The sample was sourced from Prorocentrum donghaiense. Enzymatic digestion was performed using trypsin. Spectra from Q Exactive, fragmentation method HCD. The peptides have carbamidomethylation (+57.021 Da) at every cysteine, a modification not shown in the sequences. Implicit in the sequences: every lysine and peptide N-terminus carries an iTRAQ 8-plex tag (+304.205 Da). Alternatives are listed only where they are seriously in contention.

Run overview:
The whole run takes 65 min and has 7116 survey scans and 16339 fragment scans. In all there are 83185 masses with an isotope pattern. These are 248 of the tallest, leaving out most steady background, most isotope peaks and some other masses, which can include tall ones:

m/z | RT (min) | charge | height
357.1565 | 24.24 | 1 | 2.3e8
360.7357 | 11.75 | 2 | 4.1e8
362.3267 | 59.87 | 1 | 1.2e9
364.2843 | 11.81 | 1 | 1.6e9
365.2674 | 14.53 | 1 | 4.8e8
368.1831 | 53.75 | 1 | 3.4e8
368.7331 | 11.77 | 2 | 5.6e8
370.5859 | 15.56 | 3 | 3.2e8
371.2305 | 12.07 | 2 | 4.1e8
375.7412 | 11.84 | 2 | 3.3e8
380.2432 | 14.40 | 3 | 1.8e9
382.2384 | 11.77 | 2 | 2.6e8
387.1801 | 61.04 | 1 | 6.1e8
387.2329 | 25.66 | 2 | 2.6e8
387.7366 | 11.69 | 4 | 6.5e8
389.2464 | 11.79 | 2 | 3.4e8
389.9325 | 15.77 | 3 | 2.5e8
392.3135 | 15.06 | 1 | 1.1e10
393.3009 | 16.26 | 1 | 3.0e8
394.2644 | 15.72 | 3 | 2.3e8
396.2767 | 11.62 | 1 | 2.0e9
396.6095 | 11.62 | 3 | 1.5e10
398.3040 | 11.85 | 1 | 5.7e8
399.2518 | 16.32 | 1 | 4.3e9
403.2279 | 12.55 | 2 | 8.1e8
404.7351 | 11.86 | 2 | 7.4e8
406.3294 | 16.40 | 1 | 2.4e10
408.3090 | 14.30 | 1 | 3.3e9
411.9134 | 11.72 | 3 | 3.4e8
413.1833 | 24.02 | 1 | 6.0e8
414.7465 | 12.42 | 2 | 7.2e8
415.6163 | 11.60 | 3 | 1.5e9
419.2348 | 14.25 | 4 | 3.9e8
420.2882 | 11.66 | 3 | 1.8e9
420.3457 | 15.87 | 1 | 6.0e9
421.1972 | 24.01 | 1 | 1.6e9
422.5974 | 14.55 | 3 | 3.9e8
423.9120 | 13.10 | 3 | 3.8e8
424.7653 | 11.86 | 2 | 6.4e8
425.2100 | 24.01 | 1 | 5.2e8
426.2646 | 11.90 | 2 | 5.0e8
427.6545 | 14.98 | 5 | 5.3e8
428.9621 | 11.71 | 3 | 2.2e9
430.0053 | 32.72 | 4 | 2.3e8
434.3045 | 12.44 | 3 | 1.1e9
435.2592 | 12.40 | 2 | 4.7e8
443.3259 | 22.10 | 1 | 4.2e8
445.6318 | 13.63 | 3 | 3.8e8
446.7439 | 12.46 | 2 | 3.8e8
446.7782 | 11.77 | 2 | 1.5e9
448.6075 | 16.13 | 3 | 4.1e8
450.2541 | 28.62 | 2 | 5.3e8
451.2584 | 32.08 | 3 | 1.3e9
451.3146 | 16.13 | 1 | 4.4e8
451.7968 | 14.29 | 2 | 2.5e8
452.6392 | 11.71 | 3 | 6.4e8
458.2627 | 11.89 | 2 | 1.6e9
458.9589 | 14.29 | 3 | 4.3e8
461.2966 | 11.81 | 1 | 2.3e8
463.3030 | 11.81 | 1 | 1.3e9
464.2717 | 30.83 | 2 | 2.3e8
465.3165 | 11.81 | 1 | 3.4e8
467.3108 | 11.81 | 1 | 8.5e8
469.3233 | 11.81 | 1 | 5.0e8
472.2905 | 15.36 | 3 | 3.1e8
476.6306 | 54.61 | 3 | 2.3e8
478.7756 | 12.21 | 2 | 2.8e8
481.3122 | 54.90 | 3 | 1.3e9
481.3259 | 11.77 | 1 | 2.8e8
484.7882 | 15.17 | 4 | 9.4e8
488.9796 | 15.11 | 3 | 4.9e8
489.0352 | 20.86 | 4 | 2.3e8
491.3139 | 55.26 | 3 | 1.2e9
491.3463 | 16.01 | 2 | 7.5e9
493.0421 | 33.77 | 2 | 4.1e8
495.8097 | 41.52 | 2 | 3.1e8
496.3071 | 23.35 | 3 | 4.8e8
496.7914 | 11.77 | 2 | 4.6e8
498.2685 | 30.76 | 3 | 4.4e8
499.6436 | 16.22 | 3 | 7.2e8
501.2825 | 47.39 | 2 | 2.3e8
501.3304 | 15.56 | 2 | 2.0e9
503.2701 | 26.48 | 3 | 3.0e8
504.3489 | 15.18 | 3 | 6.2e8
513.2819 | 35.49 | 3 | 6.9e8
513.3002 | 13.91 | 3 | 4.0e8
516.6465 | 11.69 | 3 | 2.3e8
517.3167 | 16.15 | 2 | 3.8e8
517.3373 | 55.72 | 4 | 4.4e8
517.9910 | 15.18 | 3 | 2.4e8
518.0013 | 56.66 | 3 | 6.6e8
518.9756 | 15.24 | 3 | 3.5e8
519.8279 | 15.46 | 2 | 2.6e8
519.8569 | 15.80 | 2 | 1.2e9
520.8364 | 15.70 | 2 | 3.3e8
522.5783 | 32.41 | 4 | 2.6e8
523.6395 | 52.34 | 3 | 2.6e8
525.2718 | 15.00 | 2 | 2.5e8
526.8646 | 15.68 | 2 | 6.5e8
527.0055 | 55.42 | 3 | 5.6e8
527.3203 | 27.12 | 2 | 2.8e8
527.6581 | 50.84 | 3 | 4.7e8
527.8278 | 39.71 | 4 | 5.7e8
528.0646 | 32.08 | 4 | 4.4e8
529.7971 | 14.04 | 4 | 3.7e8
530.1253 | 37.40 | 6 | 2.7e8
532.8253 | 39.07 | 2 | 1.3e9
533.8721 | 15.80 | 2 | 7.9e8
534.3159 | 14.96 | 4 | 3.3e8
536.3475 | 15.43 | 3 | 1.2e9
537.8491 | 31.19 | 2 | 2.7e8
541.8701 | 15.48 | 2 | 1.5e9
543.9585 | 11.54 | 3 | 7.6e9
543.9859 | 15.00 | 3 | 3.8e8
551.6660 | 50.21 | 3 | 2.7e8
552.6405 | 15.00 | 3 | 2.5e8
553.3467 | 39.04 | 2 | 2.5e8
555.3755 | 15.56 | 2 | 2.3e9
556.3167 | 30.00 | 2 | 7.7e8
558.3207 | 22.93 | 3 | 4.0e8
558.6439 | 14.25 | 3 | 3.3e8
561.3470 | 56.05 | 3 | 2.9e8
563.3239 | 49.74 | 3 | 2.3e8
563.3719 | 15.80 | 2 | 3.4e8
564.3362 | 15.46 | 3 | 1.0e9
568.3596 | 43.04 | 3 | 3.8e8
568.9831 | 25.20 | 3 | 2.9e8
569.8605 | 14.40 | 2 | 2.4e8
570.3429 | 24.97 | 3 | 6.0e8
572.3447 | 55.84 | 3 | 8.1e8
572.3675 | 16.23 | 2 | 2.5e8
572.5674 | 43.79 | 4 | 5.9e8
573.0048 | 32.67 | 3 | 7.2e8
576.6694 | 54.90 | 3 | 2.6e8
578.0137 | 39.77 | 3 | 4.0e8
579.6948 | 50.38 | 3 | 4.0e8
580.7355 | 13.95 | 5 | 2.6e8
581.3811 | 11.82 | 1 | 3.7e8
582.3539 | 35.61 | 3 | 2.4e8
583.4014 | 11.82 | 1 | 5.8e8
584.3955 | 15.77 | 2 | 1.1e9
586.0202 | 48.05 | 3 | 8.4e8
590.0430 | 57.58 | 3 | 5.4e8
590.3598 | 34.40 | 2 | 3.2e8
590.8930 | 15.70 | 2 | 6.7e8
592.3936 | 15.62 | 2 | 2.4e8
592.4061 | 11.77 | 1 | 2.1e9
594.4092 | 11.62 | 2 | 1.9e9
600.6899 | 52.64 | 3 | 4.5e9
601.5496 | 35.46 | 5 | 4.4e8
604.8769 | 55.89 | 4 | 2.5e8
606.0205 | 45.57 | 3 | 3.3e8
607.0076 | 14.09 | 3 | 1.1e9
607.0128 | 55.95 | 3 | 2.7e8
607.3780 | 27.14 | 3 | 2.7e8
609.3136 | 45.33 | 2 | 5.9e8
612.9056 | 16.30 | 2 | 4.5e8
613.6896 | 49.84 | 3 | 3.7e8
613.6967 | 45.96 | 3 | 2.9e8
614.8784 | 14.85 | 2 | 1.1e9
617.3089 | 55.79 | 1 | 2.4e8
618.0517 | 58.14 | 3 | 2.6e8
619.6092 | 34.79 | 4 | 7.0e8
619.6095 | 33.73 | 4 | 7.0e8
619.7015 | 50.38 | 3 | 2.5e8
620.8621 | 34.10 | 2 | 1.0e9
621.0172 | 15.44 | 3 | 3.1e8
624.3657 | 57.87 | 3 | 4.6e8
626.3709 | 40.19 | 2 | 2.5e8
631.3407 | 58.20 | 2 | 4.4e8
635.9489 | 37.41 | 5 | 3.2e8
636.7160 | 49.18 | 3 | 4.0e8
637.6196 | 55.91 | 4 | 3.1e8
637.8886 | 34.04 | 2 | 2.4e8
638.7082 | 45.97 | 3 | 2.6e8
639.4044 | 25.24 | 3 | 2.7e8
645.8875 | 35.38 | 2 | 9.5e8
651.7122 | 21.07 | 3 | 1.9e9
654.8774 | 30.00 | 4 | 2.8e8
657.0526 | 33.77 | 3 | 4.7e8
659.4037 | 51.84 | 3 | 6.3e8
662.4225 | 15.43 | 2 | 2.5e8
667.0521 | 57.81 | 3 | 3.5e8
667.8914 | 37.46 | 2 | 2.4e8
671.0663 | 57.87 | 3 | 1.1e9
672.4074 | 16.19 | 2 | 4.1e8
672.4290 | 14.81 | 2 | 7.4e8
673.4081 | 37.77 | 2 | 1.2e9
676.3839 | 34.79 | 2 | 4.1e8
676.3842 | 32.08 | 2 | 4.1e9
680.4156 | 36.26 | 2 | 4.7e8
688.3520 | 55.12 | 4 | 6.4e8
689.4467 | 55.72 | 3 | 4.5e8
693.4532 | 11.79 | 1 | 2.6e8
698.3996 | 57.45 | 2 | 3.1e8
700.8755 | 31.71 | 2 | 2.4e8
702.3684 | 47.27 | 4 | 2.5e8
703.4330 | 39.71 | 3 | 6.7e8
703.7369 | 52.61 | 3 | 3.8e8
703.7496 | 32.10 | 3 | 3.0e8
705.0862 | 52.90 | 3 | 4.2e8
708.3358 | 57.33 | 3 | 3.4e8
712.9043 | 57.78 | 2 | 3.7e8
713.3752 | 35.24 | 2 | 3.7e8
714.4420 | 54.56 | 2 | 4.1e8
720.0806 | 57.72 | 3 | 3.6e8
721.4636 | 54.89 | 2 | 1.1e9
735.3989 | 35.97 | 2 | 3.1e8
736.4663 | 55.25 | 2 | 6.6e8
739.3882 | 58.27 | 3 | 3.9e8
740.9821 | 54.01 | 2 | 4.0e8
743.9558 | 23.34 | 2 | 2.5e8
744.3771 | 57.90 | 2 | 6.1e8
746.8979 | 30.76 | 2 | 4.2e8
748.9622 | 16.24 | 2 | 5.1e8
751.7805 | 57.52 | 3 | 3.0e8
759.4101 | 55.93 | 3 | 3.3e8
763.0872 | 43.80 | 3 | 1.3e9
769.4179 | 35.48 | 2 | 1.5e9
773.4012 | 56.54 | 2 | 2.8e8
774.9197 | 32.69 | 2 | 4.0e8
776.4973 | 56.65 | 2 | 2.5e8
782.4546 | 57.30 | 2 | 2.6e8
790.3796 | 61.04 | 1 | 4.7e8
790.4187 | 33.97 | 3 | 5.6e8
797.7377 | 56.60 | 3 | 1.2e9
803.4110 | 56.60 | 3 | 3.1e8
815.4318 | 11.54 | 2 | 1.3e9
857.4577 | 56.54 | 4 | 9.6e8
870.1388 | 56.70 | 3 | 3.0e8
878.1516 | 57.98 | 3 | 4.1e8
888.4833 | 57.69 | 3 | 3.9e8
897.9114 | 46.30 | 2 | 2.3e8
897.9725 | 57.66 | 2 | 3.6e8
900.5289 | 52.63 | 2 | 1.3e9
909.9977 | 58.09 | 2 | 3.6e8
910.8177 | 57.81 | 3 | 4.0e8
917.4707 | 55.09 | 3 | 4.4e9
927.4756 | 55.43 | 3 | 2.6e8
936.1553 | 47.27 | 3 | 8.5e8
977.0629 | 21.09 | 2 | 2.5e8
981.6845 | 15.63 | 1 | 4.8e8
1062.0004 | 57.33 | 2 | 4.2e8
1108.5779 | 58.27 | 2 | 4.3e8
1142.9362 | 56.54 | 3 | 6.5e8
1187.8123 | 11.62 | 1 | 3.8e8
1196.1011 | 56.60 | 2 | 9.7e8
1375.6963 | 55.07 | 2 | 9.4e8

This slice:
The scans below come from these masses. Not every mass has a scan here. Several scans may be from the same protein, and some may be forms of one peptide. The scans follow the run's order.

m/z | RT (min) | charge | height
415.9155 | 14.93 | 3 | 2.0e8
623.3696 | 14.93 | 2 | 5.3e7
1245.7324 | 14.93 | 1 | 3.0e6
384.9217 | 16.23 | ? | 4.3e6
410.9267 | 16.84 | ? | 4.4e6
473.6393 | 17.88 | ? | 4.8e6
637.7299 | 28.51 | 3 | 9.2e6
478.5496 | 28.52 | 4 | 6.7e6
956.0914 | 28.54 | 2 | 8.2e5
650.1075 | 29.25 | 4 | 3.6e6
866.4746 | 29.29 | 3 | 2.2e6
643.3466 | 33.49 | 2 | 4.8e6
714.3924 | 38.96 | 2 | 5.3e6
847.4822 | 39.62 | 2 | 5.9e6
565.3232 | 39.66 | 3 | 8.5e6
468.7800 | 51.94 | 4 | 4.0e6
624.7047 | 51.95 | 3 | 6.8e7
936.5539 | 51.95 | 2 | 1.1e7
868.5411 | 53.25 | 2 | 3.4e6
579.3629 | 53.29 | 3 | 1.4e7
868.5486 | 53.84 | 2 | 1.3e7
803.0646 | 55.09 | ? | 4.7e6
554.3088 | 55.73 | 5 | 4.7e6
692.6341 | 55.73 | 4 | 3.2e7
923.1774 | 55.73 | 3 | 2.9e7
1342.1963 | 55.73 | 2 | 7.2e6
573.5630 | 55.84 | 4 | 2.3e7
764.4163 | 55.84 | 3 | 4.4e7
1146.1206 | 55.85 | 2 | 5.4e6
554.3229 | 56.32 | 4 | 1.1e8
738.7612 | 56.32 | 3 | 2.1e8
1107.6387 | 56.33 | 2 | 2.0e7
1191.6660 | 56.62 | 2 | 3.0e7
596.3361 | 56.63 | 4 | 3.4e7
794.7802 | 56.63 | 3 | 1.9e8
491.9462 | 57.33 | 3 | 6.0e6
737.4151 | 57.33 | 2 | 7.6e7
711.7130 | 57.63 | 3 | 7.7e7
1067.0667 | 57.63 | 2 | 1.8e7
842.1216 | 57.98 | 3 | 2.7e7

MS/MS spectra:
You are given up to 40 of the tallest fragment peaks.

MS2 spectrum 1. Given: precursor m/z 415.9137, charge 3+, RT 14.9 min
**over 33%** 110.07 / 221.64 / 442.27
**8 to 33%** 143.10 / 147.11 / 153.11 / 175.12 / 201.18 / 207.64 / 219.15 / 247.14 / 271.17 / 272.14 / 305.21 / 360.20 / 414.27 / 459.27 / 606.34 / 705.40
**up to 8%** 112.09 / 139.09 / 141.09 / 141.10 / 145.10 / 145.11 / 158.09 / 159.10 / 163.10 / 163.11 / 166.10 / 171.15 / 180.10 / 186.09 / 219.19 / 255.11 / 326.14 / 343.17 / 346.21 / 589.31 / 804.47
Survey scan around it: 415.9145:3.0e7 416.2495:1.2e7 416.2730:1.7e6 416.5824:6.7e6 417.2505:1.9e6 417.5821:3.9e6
Shortlist: {"HVVFVANR": "probable, 90%"}
What each peak is: y1 +R = 175.12 | y3 +AN = 360.20 | y4 +V = 459.27 | y5 +F = 606.34 | y6 +V = 705.40 | y7 +V = 804.47 | b1 +H = 442.27 | b1 2+ = 221.64 | b2 2+ +V = 271.17 | y1-NH3 = 158.09 | y2-NH3 = 272.14 | y3-NH3 = 343.17 | y5-NH3 = 589.31 | a1 = 414.27 | int(AN) = 186.09 | int(VF-CO) = 219.15 | int(VF) = 247.14 | immonium H = 110.07 | immonium R-NH3 = 112.09 | cleaved tag = 305.21

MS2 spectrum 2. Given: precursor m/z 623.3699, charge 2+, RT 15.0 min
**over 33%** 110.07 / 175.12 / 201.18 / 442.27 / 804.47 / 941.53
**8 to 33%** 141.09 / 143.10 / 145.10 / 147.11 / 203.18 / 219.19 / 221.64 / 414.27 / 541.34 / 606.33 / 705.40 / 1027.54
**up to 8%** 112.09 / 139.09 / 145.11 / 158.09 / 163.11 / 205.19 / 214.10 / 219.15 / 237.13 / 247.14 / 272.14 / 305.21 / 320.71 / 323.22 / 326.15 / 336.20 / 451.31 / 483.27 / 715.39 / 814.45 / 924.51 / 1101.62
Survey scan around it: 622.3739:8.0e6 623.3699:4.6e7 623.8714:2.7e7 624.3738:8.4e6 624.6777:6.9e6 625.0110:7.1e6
The same neutral mass as scan 1, at another charge and at about the same time. Recurring here: scan 1's b1, y1, y5, y6 and y7.
Shortlist: {"HVVFVANR": "confident, 98%"}
What each peak is: y1 +R = 175.12 | y5 = 606.33 | y6 +V = 705.40 | y7 +V = 804.47 | b1 +H = 442.27 | b2 +V = 541.34 | y1-NH3 = 158.09 | y2-NH3 = 272.14 | a1 = 414.27 | immonium H = 110.07 | immonium R-NH3 = 112.09 | cleaved tag = 305.21

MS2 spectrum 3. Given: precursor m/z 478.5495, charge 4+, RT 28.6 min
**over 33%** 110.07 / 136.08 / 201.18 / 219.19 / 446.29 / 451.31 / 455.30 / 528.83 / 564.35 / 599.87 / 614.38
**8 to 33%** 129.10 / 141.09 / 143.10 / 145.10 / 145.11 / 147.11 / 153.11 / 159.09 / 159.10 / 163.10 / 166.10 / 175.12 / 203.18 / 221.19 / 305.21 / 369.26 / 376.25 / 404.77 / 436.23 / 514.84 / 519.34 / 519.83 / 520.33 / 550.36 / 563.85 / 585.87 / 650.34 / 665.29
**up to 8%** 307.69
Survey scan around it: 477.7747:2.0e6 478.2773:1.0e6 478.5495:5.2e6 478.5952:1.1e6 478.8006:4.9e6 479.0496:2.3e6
Shortlist: {"KATFAAVYK": "confident, 99%"}
What each peak is: y1 +K = 451.31 | y2 +Y = 614.38 | y2 2+ = 307.69 | b1 2+ +K = 369.26 | b2 2+ +A = 404.77 | b3 2+ +T = 455.30 | b4 2+ +F = 528.83 | b5 2+ +A = 564.35 | b6 2+ +A = 599.87 | b3-H2O 2+ = 446.29 | b4-H2O 2+ = 519.83 | immonium Y = 136.08 | cleaved tag = 305.21

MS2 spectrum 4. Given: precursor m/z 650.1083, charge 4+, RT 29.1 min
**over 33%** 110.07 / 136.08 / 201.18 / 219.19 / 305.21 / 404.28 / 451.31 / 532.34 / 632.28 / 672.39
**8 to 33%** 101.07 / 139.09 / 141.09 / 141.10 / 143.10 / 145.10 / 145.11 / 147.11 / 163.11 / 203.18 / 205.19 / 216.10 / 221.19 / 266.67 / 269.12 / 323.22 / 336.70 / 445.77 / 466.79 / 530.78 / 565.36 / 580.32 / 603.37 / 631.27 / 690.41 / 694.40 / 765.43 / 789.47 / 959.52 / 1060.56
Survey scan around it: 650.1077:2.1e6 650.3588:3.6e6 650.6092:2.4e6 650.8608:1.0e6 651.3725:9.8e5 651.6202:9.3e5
Shortlist: {"VQASVTANTYVVTGHAENK": "confident, 99%"}
What each peak is: y1 +K = 451.31 | y2 +N = 565.36 | y3 +E = 694.40 | y4 +A = 765.43 | y6 +GH = 959.52 | y7 +T = 1060.56 | y7 2+ = 530.78 | y8 2+ +V = 580.32 | b1 +V = 404.28 | b2 +Q = 532.34 | b3 +A = 603.37 | b4 +S = 690.41 | b5 +V = 789.47 | b4-H2O = 672.39 | int(NT) = 216.10 | immonium Q = 101.07 | immonium H = 110.07 | immonium Y = 136.08 | cleaved tag = 305.21

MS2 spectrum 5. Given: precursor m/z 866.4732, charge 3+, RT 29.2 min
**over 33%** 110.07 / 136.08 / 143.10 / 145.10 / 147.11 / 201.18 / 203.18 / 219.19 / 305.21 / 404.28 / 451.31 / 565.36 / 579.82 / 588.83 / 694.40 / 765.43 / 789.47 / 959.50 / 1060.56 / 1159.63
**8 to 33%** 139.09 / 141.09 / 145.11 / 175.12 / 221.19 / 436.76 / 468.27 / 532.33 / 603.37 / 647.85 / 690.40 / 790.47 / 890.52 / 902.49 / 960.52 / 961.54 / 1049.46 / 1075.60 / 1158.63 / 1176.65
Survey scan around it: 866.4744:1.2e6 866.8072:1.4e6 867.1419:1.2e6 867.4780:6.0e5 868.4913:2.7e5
The same neutral mass as scan 4, in a different charge state and at about the same time. Shared peaks include that scan's b4, b5, y1, y2, y3, y4, y6 and y7.
Shortlist: {"VQASVTANTYVVTGHAENK": "confident, 99%"}
What each peak is: y1 +K = 451.31 | y2 +N = 565.36 | y3 +E = 694.40 | y4 +A = 765.43 | y5 +H = 902.49 | y6 +G = 959.50 | y7 +T = 1060.56 | y8 +V = 1159.63 | b1 +V = 404.28 | b2 +Q = 532.33 | b3 +A = 603.37 | b4 +S = 690.40 | b5 +V = 789.47 | b6 +T = 890.52 | b7 +A = 961.54 | b8 +N = 1075.60 | b9 +T = 1176.65 | b9-H2O = 1158.63 | immonium H = 110.07 | immonium Y = 136.08 | cleaved tag = 305.21

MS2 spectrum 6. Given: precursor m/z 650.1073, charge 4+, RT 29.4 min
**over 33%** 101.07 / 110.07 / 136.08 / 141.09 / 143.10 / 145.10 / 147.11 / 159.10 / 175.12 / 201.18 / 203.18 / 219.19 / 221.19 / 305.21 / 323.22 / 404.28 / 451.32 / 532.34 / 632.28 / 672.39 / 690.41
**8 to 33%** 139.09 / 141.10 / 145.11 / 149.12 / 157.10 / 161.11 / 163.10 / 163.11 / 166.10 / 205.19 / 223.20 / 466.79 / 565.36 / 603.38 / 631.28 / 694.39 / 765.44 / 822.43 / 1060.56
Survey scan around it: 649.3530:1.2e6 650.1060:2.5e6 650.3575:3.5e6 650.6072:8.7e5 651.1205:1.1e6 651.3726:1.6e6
Same neutral mass as scan 5, at another charge and at about the same time. Recurring here: scan 5's b2, b3, b4, y1, y2, y3, y4 and y7.
Shortlist: {"VQASVTANTYVVTGHAENK": "confident, 99%"}
What each peak is: y1 +K = 451.32 | y2 +N = 565.36 | y3 +E = 694.39 | y4 +A = 765.44 | y7 +TGH = 1060.56 | b1 +V = 404.28 | b2 +Q = 532.34 | b3 +A = 603.38 | b4 +S = 690.41 | b4-H2O = 672.39 | immonium Q = 101.07 | immonium H = 110.07 | immonium Y = 136.08 | cleaved tag = 305.21

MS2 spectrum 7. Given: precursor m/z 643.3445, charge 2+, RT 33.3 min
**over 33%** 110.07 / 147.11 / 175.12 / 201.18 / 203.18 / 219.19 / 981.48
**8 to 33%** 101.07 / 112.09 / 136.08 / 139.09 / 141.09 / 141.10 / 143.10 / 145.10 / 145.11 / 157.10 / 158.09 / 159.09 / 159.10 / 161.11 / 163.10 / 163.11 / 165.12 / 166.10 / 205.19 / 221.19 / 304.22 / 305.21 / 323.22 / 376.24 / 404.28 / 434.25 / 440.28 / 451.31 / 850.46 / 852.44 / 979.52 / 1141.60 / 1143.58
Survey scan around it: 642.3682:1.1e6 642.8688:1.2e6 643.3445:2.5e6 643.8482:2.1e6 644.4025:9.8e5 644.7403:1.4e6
Shortlist: {"EQMAIFSR": "probable, 90%"}
What each peak is: y1 +R = 175.12 | y7 = 852.44 | b1 +E = 434.25 | y1-NH3 = 158.09 | immonium Q = 101.07 | immonium R-NH3 = 112.09

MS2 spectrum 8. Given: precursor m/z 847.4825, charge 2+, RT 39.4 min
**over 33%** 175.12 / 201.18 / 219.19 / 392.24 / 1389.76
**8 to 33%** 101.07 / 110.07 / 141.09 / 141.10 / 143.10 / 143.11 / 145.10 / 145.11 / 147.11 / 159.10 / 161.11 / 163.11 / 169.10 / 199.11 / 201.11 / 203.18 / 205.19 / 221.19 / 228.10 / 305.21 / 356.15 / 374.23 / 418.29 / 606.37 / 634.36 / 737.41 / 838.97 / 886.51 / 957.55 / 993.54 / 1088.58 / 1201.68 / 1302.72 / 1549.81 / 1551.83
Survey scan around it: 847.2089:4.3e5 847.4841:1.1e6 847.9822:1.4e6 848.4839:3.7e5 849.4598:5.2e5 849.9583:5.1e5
Shortlist: {"STLMAGQVVSLQR": "confident, 99%"}
What each peak is: y1 +R = 175.12 | y8 = 886.51 | y9 +A = 957.55 | y10 +M = 1088.58 | y11 +L = 1201.68 | y12 +T = 1302.72 | b1 +S = 392.24 | b3 +TL = 606.37 | b4 +M = 737.41 | b7 +AGQ = 993.54 | prec-NH3 2+ = 838.97 | immonium Q = 101.07

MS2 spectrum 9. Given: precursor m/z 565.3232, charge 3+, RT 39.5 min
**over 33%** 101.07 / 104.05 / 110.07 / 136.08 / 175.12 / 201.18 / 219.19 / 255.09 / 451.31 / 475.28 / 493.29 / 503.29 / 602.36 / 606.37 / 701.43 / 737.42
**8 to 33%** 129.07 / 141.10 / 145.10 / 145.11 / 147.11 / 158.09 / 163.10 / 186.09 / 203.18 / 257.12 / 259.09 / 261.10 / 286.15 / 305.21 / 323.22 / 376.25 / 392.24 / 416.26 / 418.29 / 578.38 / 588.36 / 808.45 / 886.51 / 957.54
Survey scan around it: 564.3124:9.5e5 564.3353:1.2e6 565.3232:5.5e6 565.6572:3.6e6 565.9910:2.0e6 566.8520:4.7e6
Same neutral mass as scan 8, in a different charge state and at about the same time. Recurring here: that scan's b1, b3, b4, y1, y8 and y9.
Shortlist: {"STLMAGQVVSLQR": "confident, 99%"}
What each peak is: y1 +R = 175.12 | y3 +LQ = 416.26 | y4 +S = 503.29 | y5 +V = 602.36 | y6 +V = 701.43 | y8 +GQ = 886.51 | y9 +A = 957.54 | b1 +S = 392.24 | b2 +T = 493.29 | b3 +L = 606.37 | b4 +M = 737.42 | b5 +A = 808.45 | y1-NH3 = 158.09 | y2-NH3 = 286.15 | b2-H2O = 475.28 | b3-H2O = 588.36 | a3 = 578.38 | int(AG) = 129.07 | int(GQ) = 186.09 | int(AGQ) = 257.12 | immonium Q = 101.07 | immonium M = 104.05 | cleaved tag = 305.21

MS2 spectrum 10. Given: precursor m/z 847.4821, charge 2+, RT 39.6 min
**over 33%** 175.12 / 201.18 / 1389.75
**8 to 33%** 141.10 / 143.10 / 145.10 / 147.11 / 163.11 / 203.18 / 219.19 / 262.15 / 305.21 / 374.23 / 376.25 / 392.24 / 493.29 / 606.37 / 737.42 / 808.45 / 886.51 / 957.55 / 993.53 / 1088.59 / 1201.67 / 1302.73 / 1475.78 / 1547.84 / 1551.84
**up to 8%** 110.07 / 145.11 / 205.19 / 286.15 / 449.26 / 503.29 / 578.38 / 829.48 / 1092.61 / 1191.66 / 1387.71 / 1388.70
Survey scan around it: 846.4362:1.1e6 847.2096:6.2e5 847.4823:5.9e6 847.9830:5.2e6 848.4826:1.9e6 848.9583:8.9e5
Same precursor as scan 8 and at about the same time. Shared peaks include that scan's b4, b7, y1, y8, y9, y10, y11 and y12.
Shortlist: {"STLMAGQVVSLQR": "confident, 99%"}
What each peak is: y1 +R = 175.12 | y4 +SLQ = 503.29 | y7 +QVV = 829.48 | y8 +G = 886.51 | y9 +A = 957.55 | y10 +M = 1088.59 | y11 +L = 1201.67 | y12 +T = 1302.73 | b1 +S = 392.24 | b2 +T = 493.29 | b3 +L = 606.37 | b4 +M = 737.42 | b5 +A = 808.45 | b7 +GQ = 993.53 | b8 +V = 1092.61 | b9 +V = 1191.66 | y2-NH3 = 286.15 | a3 = 578.38 | cleaved tag = 305.21

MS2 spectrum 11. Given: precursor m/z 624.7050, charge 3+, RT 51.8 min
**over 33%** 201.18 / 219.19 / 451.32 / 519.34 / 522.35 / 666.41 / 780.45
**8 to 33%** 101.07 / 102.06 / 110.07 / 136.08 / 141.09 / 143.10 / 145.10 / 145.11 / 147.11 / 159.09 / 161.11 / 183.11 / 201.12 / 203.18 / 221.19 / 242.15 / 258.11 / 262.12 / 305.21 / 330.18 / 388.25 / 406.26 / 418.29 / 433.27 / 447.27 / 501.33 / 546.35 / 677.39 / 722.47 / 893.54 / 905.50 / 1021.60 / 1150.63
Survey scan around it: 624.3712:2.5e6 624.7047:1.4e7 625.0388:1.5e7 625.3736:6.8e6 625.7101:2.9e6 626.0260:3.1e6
Shortlist: {"TLFNLQEVTAK": "confident, 99%"}
What each peak is: y1 +K = 451.32 | y2 +A = 522.35 | y4 +VT = 722.47 | y9 2+ = 677.39 | b1 +T = 406.26 | b2 +L = 519.34 | b3 +F = 666.41 | b4 +N = 780.45 | b5 +L = 893.54 | b6 +Q = 1021.60 | b7 +E = 1150.63 | b2-H2O = 501.33 | int(VT-H2O) = 183.11 | int(VT) = 201.12 | int(LQ) = 242.15 | int(QE) = 258.11 | int(FN) = 262.12 | immonium Q = 101.07 | immonium E = 102.06 | cleaved tag = 305.21

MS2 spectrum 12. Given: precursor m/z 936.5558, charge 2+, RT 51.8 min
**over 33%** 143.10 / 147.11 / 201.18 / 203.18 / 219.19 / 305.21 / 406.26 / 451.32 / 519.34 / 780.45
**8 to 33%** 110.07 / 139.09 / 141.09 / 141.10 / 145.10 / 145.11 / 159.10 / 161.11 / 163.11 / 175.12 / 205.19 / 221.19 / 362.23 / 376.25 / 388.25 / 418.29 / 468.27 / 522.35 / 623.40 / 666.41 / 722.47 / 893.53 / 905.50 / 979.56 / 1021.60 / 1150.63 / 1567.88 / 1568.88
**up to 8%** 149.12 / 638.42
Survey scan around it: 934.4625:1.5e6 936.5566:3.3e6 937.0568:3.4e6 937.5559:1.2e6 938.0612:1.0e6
Same neutral mass as scan 11, at another charge and at about the same time. Recurring here: scan 11's b3, b4, b5, b6, b7, y1, y2 and y4.
Shortlist: {"TLFNLQEVTAK": "confident, 99%"}
What each peak is: y1 +K = 451.32 | y2 +A = 522.35 | y3 +T = 623.40 | y4 +V = 722.47 | y6 +QE = 979.56 | b1 +T = 406.26 | b2 +L = 519.34 | b3 +F = 666.41 | b4 +N = 780.45 | b5 +L = 893.53 | b6 +Q = 1021.60 | b7 +E = 1150.63 | a3 = 638.42 | cleaved tag = 305.21

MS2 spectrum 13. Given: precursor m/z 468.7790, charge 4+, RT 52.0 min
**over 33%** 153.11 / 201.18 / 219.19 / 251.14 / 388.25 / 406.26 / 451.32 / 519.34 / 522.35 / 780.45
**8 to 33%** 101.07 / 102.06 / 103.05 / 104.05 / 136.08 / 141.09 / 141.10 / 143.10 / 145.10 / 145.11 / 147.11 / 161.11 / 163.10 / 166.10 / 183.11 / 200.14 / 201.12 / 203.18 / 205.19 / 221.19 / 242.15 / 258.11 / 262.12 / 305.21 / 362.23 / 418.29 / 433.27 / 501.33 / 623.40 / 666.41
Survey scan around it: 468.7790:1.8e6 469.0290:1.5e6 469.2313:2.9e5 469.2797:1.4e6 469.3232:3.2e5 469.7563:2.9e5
Same neutral mass as scan 11, in a different charge state and at about the same time. Shared peaks include scan 11's b1, b2, b3, b4, y1 and y2.
Shortlist: {"TLFNLQEVTAK": "confident, 99%"}
What each peak is: y1 +K = 451.32 | y2 +A = 522.35 | y3 +T = 623.40 | b1 +T = 406.26 | b2 +L = 519.34 | b3 +F = 666.41 | b4 +N = 780.45 | b2-H2O = 501.33 | immonium Q = 101.07 | immonium E = 102.06 | cleaved tag = 305.21

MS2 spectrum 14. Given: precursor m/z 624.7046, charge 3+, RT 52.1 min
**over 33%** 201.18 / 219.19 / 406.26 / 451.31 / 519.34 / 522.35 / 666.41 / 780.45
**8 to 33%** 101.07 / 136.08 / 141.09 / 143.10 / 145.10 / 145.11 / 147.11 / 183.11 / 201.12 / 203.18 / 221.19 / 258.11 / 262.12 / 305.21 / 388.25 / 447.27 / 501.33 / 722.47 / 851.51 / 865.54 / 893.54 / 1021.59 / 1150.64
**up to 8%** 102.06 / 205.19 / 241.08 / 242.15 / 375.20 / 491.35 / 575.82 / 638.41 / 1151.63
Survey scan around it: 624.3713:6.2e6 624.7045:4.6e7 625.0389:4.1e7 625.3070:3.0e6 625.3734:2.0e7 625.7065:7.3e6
Same precursor as scan 11 and at about the same time. The peaks in common include scan 11's b3, b4, b5, b6, b7, y1, y2 and y4.
Shortlist: {"TLFNLQEVTAK": "confident, 99%"}
What each peak is: y1 +K = 451.31 | y2 +A = 522.35 | y4 +VT = 722.47 | y5 +E = 851.51 | b1 +T = 406.26 | b2 +L = 519.34 | b3 +F = 666.41 | b4 +N = 780.45 | b5 +L = 893.54 | b6 +Q = 1021.59 | b7 +E = 1150.64 | b2-H2O = 501.33 | a2 = 491.35 | a3 = 638.41 | a5 = 865.54 | int(VT-H2O) = 183.11 | int(VT) = 201.12 | int(LQ) = 242.15 | int(QE) = 258.11 | int(FN) = 262.12 | int(LFN) = 375.20 | immonium Q = 101.07 | immonium E = 102.06 | cleaved tag = 305.21

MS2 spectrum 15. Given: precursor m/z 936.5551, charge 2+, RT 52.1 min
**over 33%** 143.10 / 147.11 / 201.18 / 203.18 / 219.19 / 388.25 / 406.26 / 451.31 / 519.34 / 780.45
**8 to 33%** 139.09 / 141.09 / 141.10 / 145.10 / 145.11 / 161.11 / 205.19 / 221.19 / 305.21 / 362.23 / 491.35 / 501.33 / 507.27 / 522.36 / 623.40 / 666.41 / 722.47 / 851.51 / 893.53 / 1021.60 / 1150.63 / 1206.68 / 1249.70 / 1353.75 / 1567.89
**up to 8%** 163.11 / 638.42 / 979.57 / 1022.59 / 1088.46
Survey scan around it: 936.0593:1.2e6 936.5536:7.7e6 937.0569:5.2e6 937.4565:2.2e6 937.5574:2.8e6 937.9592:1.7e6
The same precursor as scan 12 and at about the same time. Recurring here: that scan's b5, b6, b7, y1, y2, y3, y4 and y6.
Shortlist: {"TLFNLQEVTAK": "confident, 99%"}
What each peak is: y1 +K = 451.31 | y2 +A = 522.36 | y3 +T = 623.40 | y4 +V = 722.47 | y5 +E = 851.51 | y6 +Q = 979.57 | y8 +NL = 1206.68 | y9 +F = 1353.75 | b1 +T = 406.26 | b2 +L = 519.34 | b3 +F = 666.41 | b4 +N = 780.45 | b5 +L = 893.53 | b6 +Q = 1021.60 | b7 +E = 1150.63 | b8 +V = 1249.70 | b2-H2O = 501.33 | a2 = 491.35 | a3 = 638.42 | cleaved tag = 305.21

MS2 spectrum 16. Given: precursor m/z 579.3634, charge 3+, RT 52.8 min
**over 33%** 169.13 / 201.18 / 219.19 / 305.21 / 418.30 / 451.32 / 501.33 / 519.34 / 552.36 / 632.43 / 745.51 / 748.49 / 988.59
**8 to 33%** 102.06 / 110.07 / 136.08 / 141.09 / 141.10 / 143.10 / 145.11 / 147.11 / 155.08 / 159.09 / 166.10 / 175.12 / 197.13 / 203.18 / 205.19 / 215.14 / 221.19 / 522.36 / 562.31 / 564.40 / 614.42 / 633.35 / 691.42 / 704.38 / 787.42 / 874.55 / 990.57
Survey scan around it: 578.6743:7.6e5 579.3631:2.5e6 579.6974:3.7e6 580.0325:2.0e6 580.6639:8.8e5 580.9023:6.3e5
Shortlist: {"LTLLENPVTK": "confident, 99%"}
What each peak is: y1 +K = 451.32 | y2 +T = 552.36 | y4 +PV = 748.49 | b1 +L = 418.30 | b2 +T = 519.34 | b3 +L = 632.43 | b4 +L = 745.51 | b5 +E = 874.55 | b6 +N = 988.59 | b2-H2O = 501.33 | b3-H2O = 614.42 | int(PV-CO) = 169.13 | int(PV) = 197.13 | int(TL) = 215.14 | immonium E = 102.06 | cleaved tag = 305.21

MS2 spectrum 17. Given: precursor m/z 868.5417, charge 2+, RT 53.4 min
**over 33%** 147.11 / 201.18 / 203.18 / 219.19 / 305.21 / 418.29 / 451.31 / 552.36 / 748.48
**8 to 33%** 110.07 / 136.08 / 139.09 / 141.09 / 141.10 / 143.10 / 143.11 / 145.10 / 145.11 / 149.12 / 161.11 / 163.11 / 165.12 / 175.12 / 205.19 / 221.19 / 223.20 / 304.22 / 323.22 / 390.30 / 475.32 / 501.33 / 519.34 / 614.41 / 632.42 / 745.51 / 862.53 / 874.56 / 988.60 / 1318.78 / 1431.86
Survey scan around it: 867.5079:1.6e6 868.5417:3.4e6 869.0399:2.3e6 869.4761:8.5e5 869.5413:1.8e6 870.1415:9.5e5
Same neutral mass as scan 16, at another charge. The peaks in common include that scan's b2, b3, b4, b5, b6, y1, y2 and y4.
Shortlist: {"LTLLENPVTK": "confident, 99%"}
What each peak is: y1 +K = 451.31 | y2 +T = 552.36 | y4 +PV = 748.48 | y5 +N = 862.53 | y9 = 1318.78 | b1 +L = 418.29 | b2 +T = 519.34 | b3 +L = 632.42 | b4 +L = 745.51 | b5 +E = 874.56 | b6 +N = 988.60 | b2-H2O = 501.33 | b3-H2O = 614.41 | a1 = 390.30 | cleaved tag = 305.21

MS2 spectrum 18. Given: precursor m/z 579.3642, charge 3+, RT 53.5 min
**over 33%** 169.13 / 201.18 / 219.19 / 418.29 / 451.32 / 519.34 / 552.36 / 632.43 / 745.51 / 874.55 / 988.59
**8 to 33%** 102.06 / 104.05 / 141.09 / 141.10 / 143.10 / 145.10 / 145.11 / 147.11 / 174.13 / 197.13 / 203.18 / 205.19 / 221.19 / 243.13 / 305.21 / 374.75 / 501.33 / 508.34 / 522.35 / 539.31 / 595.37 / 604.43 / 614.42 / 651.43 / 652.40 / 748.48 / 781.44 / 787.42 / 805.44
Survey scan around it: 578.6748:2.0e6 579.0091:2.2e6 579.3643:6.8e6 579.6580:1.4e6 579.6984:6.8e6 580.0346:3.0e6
Same neutral mass as scan 17, at another charge and at about the same time. Shared peaks include that scan's b2, b3, b4, b5, b6, y1, y2 and y4.
Shortlist: {"LTLLENPVTK": "confident, 99%"}
What each peak is: y1 +K = 451.32 | y2 +T = 552.36 | y3 +V = 651.43 | y4 +P = 748.48 | y4 2+ = 374.75 | b1 +L = 418.29 | b2 +T = 519.34 | b3 +L = 632.43 | b4 +L = 745.51 | b5 +E = 874.55 | b6 +N = 988.59 | b2-H2O = 501.33 | b3-H2O = 614.42 | a3 = 604.43 | int(PV-CO) = 169.13 | int(PV) = 197.13 | int(LE) = 243.13 | immonium E = 102.06 | cleaved tag = 305.21

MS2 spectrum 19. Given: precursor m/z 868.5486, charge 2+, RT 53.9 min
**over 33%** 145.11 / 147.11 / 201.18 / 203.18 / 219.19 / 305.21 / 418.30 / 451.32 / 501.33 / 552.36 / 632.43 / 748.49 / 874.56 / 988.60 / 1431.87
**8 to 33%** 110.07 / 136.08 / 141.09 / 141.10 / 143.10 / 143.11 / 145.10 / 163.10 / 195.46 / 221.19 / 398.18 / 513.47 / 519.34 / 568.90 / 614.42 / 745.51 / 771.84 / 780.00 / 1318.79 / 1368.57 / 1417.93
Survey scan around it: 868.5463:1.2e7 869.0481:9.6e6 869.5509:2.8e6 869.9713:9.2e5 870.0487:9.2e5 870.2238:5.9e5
Same neutral mass as scan 18, in a different charge state and at about the same time. The peaks in common include scan 18's b2, b3, b4, b5, b6, y1, y2 and y4.
Shortlist: {"LTLLENPVTK": "probable, 90%"}
What each peak is: y1 +K = 451.32 | y2 +T = 552.36 | y4 +PV = 748.49 | y9 = 1318.79 | b1 +L = 418.30 | b2 +T = 519.34 | b3 +L = 632.43 | b4 +L = 745.51 | b5 +E = 874.56 | b6 +N = 988.60 | b2-H2O = 501.33 | b3-H2O = 614.42 | cleaved tag = 305.21

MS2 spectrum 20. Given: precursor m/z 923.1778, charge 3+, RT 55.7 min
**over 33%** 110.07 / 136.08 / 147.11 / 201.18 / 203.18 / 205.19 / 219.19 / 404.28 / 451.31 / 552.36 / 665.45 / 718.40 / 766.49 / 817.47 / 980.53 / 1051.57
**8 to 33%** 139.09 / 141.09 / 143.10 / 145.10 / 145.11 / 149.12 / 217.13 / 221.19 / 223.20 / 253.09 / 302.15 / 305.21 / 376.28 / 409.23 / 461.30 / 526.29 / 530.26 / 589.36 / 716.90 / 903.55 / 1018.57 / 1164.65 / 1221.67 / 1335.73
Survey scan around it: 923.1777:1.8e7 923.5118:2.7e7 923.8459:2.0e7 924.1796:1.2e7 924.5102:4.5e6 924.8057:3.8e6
Shortlist: {"VGQEVYAIGNPFGLDHTLTK": "confident, 99%"}
What each peak is: y1 +K = 451.31 | y2 +T = 552.36 | y3 +L = 665.45 | y4 +T = 766.49 | y5 +H = 903.55 | y6 +D = 1018.57 | y10 2+ = 716.90 | b1 +V = 404.28 | b2 +G = 461.30 | b3 +Q = 589.36 | b4 +E = 718.40 | b5 +V = 817.47 | b6 +Y = 980.53 | b7 +A = 1051.57 | b8 +I = 1164.65 | b9 +G = 1221.67 | b10 +N = 1335.73 | a1 = 376.28 | int(PFG) = 302.15 | int(PFGLD) = 530.26 | immonium H = 110.07 | immonium Y = 136.08 | cleaved tag = 305.21

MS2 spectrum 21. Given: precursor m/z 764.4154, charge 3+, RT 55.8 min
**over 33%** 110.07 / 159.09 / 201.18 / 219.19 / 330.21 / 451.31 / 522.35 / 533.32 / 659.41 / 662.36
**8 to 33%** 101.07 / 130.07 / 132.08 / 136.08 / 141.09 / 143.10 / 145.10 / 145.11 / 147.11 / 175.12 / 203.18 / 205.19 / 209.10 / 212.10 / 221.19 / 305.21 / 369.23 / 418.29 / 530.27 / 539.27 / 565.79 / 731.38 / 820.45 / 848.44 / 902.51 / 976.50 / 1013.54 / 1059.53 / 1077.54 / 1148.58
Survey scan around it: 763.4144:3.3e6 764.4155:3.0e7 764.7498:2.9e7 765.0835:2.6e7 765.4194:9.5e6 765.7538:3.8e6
Shortlist: {"LDEWQTALQGWHAK": "confident, 99%"}
What each peak is: y1 +K = 451.31 | y2 +A = 522.35 | y3 +H = 659.41 | y3 2+ = 330.21 | y5 +GW = 902.51 | b1 +L = 418.29 | b2 +D = 533.32 | b3 +E = 662.36 | b4 +W = 848.44 | b5 +Q = 976.50 | b6 +T = 1077.54 | b7 +A = 1148.58 | y6-NH3 = 1013.54 | b6-H2O = 1059.53 | a4 = 820.45 | int(HA) = 209.10 | immonium Q = 101.07 | immonium H = 110.07 | immonium W = 159.09 | cleaved tag = 305.21

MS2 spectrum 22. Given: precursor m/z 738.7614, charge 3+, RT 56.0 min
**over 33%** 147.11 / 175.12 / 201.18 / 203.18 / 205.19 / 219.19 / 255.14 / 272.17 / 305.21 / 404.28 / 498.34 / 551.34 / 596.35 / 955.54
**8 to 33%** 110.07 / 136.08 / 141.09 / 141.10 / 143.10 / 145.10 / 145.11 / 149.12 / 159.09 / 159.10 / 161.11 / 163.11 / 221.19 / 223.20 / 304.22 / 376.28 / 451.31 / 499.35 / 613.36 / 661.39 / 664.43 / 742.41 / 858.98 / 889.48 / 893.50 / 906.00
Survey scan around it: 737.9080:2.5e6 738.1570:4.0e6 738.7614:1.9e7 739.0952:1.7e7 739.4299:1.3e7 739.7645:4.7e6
Shortlist: {"VFINDKFEDLIPR": "confident, 99%"}
What each peak is: y1 +R = 175.12 | y2 +P = 272.17 | y4 +LI = 498.34 | y5 +D = 613.36 | y6 +E = 742.41 | y7 +F = 889.48 | y8 2+ +K = 661.39 | y12 2+ = 906.00 | b1 +V = 404.28 | b2 +F = 551.34 | b3 +I = 664.43 | b5 +ND = 893.50 | b9 2+ = 858.98 | y2-NH3 = 255.14 | y5-NH3 = 596.35 | a1 = 376.28 | cleaved tag = 305.21

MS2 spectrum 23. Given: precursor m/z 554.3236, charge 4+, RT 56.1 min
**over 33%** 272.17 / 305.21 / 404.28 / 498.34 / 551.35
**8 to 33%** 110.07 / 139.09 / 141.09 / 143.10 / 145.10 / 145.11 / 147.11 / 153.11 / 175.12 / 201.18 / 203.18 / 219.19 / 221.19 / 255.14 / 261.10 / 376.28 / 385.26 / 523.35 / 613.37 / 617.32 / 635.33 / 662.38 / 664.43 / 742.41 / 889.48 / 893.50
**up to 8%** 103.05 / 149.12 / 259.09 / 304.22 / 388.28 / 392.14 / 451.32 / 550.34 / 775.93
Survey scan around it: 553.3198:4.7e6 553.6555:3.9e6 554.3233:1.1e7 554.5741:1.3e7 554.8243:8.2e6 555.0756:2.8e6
Same neutral mass as scan 22, at another charge and at about the same time. Recurring here: that scan's b3, b5, y1, y2, y4, y5, y6 and y7.
Shortlist: {"VFINDKFEDLIPR": "confident, 99%"}
What each peak is: y1 +R = 175.12 | y2 +P = 272.17 | y3 +I = 385.26 | y4 +L = 498.34 | y5 +D = 613.37 | y6 +E = 742.41 | y7 +F = 889.48 | y10 2+ +NDK = 775.93 | b1 +V = 404.28 | b2 +F = 551.35 | b3 +I = 664.43 | b5 +ND = 893.50 | y2-NH3 = 255.14 | a1 = 376.28 | a2 = 523.35 | int(FED) = 392.14 | int(NDK) = 662.38

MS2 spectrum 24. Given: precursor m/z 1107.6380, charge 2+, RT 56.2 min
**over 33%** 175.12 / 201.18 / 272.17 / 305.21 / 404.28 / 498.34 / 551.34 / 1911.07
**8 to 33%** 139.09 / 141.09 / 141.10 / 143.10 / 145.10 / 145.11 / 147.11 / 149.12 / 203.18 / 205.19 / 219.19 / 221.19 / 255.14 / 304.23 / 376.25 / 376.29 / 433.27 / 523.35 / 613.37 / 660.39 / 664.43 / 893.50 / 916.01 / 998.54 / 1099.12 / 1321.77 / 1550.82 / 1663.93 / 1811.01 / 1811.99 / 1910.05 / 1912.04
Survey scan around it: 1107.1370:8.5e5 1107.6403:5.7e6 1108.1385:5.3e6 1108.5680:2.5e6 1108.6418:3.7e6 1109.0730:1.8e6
The same neutral mass as scan 22, in a different charge state and at about the same time. Shared peaks include scan 22's b1, b2, b3, b5, y1, y2, y4 and y5.
Shortlist: {"VFINDKFEDLIPR": "confident, 99%"}
What each peak is: y1 +R = 175.12 | y2 +P = 272.17 | y4 +LI = 498.34 | y5 +D = 613.37 | y8 +KFE = 1321.77 | y11 +IND = 1663.93 | y12 +F = 1811.01 | b1 +V = 404.28 | b2 +F = 551.34 | b3 +I = 664.43 | b5 +ND = 893.50 | y2-NH3 = 255.14 | b10-H2O = 1811.99 | a1 = 376.29 | a2 = 523.35 | prec-NH3 2+ = 1099.12

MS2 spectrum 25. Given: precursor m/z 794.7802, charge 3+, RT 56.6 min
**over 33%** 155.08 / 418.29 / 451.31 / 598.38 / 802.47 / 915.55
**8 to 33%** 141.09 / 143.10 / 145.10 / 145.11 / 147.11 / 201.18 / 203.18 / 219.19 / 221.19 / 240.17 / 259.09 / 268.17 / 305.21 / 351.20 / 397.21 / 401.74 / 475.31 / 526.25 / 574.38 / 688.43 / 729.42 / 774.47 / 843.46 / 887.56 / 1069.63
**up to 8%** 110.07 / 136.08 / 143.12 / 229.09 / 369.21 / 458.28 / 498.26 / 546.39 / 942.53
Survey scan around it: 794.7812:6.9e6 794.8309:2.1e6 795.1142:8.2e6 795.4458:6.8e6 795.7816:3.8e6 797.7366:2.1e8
Shortlist: {"LGVNNIPGIEEVNMFK": "confident, 99%"}
What each peak is: y1 +K = 451.31 | y2 +F = 598.38 | y3 +M = 729.42 | y4 +N = 843.46 | y5 +V = 942.53 | b1 +L = 418.29 | b2 +G = 475.31 | b3 +V = 574.38 | b4 +N = 688.43 | b5 +N = 802.47 | b6 +I = 915.55 | b8 +PG = 1069.63 | a3 = 546.39 | a5 = 774.47 | a6 = 887.56 | int(PG) = 155.08 | int(NN) = 229.09 | int(EE) = 259.09 | int(IPG) = 268.17 | int(PGIE) = 397.21 | int(PGIEE) = 526.25 | cleaved tag = 305.21

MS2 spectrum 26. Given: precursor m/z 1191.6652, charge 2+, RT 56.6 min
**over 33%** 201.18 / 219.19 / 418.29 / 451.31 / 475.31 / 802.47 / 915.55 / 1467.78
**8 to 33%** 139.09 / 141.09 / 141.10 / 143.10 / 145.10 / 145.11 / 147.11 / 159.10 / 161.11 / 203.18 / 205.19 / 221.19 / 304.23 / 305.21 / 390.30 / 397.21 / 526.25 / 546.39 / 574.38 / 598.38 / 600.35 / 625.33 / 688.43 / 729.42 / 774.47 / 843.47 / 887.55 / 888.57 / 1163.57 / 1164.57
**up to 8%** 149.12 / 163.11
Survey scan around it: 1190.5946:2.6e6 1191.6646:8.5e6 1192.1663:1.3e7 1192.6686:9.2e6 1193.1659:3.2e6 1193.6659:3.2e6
The same neutral mass as scan 25, at another charge and at about the same time. The peaks in common include that scan's b3, b4, b5, b6, y1, y2, y3 and y4.
Shortlist: {"LGVNNIPGIEEVNMFK": "confident, 99%"}
What each peak is: y1 +K = 451.31 | y2 +F = 598.38 | y3 +M = 729.42 | y4 +N = 843.47 | y10 = 1467.78 | b1 +L = 418.29 | b2 +G = 475.31 | b3 +V = 574.38 | b4 +N = 688.43 | b5 +N = 802.47 | b6 +I = 915.55 | a1 = 390.30 | a3 = 546.39 | a5 = 774.47 | a6 = 887.55 | int(PGIE) = 397.21 | int(PGIEE) = 526.25 | cleaved tag = 305.21

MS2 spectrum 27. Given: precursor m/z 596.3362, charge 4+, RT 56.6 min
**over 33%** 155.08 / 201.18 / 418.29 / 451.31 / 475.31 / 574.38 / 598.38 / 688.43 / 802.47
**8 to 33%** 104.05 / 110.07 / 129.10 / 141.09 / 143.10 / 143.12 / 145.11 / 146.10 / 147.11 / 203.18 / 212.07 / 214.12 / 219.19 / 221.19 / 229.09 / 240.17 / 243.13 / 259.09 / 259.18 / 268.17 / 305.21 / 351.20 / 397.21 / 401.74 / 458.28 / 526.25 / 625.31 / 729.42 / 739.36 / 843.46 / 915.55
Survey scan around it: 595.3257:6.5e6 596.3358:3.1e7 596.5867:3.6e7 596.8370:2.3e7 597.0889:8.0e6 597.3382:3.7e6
Same neutral mass as scan 26, at another charge and at about the same time. The peaks in common include scan 26's b3, b4, b5, b6, y1, y2, y3 and y4.
Shortlist: {"LGVNNIPGIEEVNMFK": "confident, 99%"}
What each peak is: y1 +K = 451.31 | y2 +F = 598.38 | y3 +M = 729.42 | y4 +N = 843.46 | b1 +L = 418.29 | b2 +G = 475.31 | b3 +V = 574.38 | b4 +N = 688.43 | b5 +N = 802.47 | b6 +I = 915.55 | int(PG) = 155.08 | int(VN) = 214.12 | int(NN) = 229.09 | int(IE) = 243.13 | int(EE) = 259.09 | int(IPG) = 268.17 | int(PGIE) = 397.21 | int(PGIEE) = 526.25 | int(PGIEEV) = 625.31 | immonium M = 104.05 | cleaved tag = 305.21

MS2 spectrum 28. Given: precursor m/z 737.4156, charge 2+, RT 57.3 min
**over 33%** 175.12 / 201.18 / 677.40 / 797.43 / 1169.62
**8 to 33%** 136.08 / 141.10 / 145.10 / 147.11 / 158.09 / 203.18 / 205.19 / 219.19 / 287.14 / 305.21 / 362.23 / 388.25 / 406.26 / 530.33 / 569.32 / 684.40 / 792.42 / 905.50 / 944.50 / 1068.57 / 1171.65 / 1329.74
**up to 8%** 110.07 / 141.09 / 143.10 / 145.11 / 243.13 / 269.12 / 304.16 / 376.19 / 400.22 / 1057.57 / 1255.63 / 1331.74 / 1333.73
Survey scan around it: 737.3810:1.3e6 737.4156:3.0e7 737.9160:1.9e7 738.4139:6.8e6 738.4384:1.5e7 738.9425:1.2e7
Shortlist: {"TYLDFLLER": "confident, 99%"}
What each peak is: y1 +R = 175.12 | y2 +E = 304.16 | y4 +LL = 530.33 | y5 +F = 677.40 | y6 +D = 792.42 | y7 +L = 905.50 | y8 +Y = 1068.57 | b1 +T = 406.26 | b2 +Y = 569.32 | b4 +LD = 797.43 | b5 +F = 944.50 | b6 +L = 1057.57 | y1-NH3 = 158.09 | y2-NH3 = 287.14 | y3-NH3 = 400.22 | int(LE) = 243.13 | int(LDF) = 376.19 | immonium Y = 136.08

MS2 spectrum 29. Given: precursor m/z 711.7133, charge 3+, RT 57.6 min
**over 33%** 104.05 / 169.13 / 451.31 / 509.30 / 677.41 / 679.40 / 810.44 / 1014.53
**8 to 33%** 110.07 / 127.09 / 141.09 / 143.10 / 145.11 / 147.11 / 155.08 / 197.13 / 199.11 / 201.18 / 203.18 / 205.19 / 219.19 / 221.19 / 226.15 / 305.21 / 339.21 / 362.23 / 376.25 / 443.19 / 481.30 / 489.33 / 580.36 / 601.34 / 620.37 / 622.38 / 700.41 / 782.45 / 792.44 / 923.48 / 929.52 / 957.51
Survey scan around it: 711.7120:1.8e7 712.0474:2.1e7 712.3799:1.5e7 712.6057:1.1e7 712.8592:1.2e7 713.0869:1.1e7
Shortlist: {"GFLGMFGPVMDPEK": "confident, 99%"}
What each peak is: y1 +K = 451.31 | y2 +E = 580.36 | y3 +P = 677.41 | y3 2+ = 339.21 | y4 +D = 792.44 | y5 +M = 923.48 | b1 +G = 362.23 | b2 +F = 509.30 | b3 +L = 622.38 | b4 +G = 679.40 | b5 +M = 810.44 | b6 +F = 957.51 | b7 +G = 1014.53 | a2 = 481.30 | a5 = 782.45 | a6 = 929.52 | int(GP-CO) = 127.09 | int(GP) = 155.08 | int(PV-CO) = 169.13 | int(PV) = 197.13 | int(PVMD) = 443.19 | immonium M = 104.05 | cleaved tag = 305.21

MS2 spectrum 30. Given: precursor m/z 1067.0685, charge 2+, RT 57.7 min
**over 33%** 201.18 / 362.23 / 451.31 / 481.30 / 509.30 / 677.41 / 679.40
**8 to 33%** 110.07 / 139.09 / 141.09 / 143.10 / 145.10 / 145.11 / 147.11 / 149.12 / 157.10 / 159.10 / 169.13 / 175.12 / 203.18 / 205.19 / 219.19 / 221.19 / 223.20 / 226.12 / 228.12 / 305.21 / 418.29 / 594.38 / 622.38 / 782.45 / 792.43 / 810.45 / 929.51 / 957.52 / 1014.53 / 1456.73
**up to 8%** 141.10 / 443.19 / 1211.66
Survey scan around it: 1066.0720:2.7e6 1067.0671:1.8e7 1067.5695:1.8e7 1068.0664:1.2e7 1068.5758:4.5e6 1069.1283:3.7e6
Same neutral mass as scan 29, in a different charge state and at about the same time. Recurring here: that scan's b3, b4, b5, b6, b7, y1, y3 and y4.
Shortlist: {"GFLGMFGPVMDPEK": "confident, 99%"}
What each peak is: y1 +K = 451.31 | y3 +PE = 677.41 | y4 +D = 792.43 | b1 +G = 362.23 | b2 +F = 509.30 | b3 +L = 622.38 | b4 +G = 679.40 | b5 +M = 810.45 | b6 +F = 957.52 | b7 +G = 1014.53 | b11 = 1456.73 | a2 = 481.30 | a3 = 594.38 | a5 = 782.45 | a6 = 929.51 | int(PVMD) = 443.19 | cleaved tag = 305.21

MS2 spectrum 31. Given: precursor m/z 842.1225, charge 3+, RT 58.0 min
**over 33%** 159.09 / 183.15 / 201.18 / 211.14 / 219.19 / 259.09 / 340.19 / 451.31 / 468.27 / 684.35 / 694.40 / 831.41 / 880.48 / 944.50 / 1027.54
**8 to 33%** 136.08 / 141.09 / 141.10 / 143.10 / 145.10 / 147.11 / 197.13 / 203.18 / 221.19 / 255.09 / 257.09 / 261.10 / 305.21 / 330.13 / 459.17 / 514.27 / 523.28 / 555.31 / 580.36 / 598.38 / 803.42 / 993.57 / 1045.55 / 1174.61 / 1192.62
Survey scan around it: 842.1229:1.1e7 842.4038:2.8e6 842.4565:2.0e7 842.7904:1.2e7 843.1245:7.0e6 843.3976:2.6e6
Shortlist: {"YSEFITFPIELWNEK": "confident, 99%"}
What each peak is: y1 +K = 451.31 | y2 +E = 580.36 | y3 +N = 694.40 | y4 +W = 880.48 | y5 +L = 993.57 | b1 +Y = 468.27 | b2 +S = 555.31 | b3 +E = 684.35 | b4 +F = 831.41 | b5 +I = 944.50 | b6 +T = 1045.55 | b7 +F = 1192.62 | b6-H2O = 1027.54 | b7-H2O = 1174.61 | a4 = 803.42 | int(PI-CO) = 183.15 | int(PI) = 211.14 | int(PIE) = 340.19 | immonium Y = 136.08 | immonium W = 159.09 | cleaved tag = 305.21

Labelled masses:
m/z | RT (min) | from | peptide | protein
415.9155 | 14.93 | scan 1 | HVVFVANR | 40S ribosomal protein S7 (A0ABN9RNP8)
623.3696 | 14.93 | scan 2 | HVVFVANR | 40S ribosomal protein S7 (A0ABN9RNP8)
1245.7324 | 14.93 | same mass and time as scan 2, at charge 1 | HVVFVANR | 40S ribosomal protein S7 (A0ABN9RNP8)
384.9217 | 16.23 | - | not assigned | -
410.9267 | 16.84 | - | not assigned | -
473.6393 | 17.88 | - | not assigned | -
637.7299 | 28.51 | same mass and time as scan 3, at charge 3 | KATFAAVYK | 40S ribosomal protein S7 (A0ABN9RNP8)
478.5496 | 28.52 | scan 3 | KATFAAVYK | 40S ribosomal protein S7 (A0ABN9RNP8)
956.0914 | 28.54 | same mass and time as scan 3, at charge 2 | KATFAAVYK | 40S ribosomal protein S7 (A0ABN9RNP8)
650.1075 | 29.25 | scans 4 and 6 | VQASVTANTYVVTGHAENK | Nascent polypeptide-associated complex subunit beta (A0ABN9XA52)
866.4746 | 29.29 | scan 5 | VQASVTANTYVVTGHAENK | Nascent polypeptide-associated complex subunit beta (A0ABN9XA52)
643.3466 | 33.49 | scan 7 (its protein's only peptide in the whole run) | EQMAIFSR | EF-hand domain-containing protein (A0ABN9XSQ8) (rests on one peptide)
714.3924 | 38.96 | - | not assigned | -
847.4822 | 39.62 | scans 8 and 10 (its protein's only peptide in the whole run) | STLMAGQVVSLQR | phosphogluconate dehydrogenase (NADP(+)-dependent, decarboxylating) (A0ABN9UAS0) (rests on one peptide)
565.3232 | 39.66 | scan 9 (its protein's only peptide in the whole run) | STLMAGQVVSLQR | phosphogluconate dehydrogenase (NADP(+)-dependent, decarboxylating) (A0ABN9UAS0) (rests on one peptide)
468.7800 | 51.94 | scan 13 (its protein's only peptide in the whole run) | TLFNLQEVTAK | 4-hydroxy-3-methylbut-2-en-1-yl diphosphate synthase (A0ABN9XET0) (rests on one peptide)
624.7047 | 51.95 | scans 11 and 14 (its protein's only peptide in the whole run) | TLFNLQEVTAK | 4-hydroxy-3-methylbut-2-en-1-yl diphosphate synthase (A0ABN9XET0) (rests on one peptide)
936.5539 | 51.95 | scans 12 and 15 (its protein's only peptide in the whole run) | TLFNLQEVTAK | 4-hydroxy-3-methylbut-2-en-1-yl diphosphate synthase (A0ABN9XET0) (rests on one peptide)
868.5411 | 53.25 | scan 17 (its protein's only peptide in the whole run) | LTLLENPVTK | Uncharacterized protein (A0ABN9R1Z7) (rests on one peptide)
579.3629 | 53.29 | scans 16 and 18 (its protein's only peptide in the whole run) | LTLLENPVTK | Uncharacterized protein (A0ABN9R1Z7) (rests on one peptide)
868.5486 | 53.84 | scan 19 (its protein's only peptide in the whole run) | LTLLENPVTK | Uncharacterized protein (A0ABN9R1Z7) (rests on one peptide)
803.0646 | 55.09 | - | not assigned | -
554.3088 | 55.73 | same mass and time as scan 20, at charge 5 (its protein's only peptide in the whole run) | VGQEVYAIGNPFGLDHTLTK | EF-hand domain-containing protein (A0ABN9QMN2) (rests on one peptide)
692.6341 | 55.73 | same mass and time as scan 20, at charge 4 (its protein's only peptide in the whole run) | VGQEVYAIGNPFGLDHTLTK | EF-hand domain-containing protein (A0ABN9QMN2) (rests on one peptide)
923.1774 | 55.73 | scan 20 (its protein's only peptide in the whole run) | VGQEVYAIGNPFGLDHTLTK | EF-hand domain-containing protein (A0ABN9QMN2) (rests on one peptide)
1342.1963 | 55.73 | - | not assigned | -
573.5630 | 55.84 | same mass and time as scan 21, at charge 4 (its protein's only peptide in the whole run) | LDEWQTALQGWHAK | B30.2/SPRY domain-containing protein (A0ABN9YCF8) (rests on one peptide)
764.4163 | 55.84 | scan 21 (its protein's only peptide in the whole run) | LDEWQTALQGWHAK | B30.2/SPRY domain-containing protein (A0ABN9YCF8) (rests on one peptide)
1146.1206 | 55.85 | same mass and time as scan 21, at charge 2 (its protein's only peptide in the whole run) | LDEWQTALQGWHAK | B30.2/SPRY domain-containing protein (A0ABN9YCF8) (rests on one peptide)
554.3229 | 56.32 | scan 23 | VFINDKFEDLIPR | Uncharacterized protein (A0ABN9RXR6)
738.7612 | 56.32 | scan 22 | VFINDKFEDLIPR | Uncharacterized protein (A0ABN9RXR6)
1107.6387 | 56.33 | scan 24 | VFINDKFEDLIPR | Uncharacterized protein (A0ABN9RXR6)
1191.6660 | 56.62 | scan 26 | LGVNNIPGIEEVNMFK | Nascent polypeptide-associated complex subunit beta (A0ABN9XA52)
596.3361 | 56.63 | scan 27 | LGVNNIPGIEEVNMFK | Nascent polypeptide-associated complex subunit beta (A0ABN9XA52)
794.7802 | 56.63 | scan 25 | LGVNNIPGIEEVNMFK | Nascent polypeptide-associated complex subunit beta (A0ABN9XA52)
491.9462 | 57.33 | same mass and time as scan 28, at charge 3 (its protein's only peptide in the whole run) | TYLDFLLER | HMG box domain-containing protein (A0ABN9X089) (rests on one peptide)
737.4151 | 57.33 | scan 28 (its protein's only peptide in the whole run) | TYLDFLLER | HMG box domain-containing protein (A0ABN9X089) (rests on one peptide)
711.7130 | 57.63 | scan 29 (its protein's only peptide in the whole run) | GFLGMFGPVMDPEK | Uncharacterized protein (A0ABN9Y1V5) (rests on one peptide)
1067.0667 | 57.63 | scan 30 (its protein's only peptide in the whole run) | GFLGMFGPVMDPEK | Uncharacterized protein (A0ABN9Y1V5) (rests on one peptide)
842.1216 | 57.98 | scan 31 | YSEFITFPIELWNEK | Uncharacterized protein (A0ABN9RXR6)

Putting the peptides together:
- Scans 1, 2 and 3: 2 peptides of 40S ribosomal protein S7 (PCOR1329_LOCUS21439, A0ABN9RNP8, Prorocentrum cordatum). These scans cover residues 115-122 and 193-201 of its 208 residues.
- Scans 4, 5, 6, 25, 26 and 27: 2 peptides of Nascent polypeptide-associated complex subunit beta (PCOR1329_LOCUS74879, A0ABN9XA52, Prorocentrum cordatum). These scans cover residues 65-80 and 93-111 of its 170 residues.
- Scans 22, 23, 24 and 31: 2 peptides of Uncharacterized protein (PCOR1329_LOCUS24655, A0ABN9RXR6, Prorocentrum cordatum). These scans cover residues 80-94 and 209-221 of its 788 residues.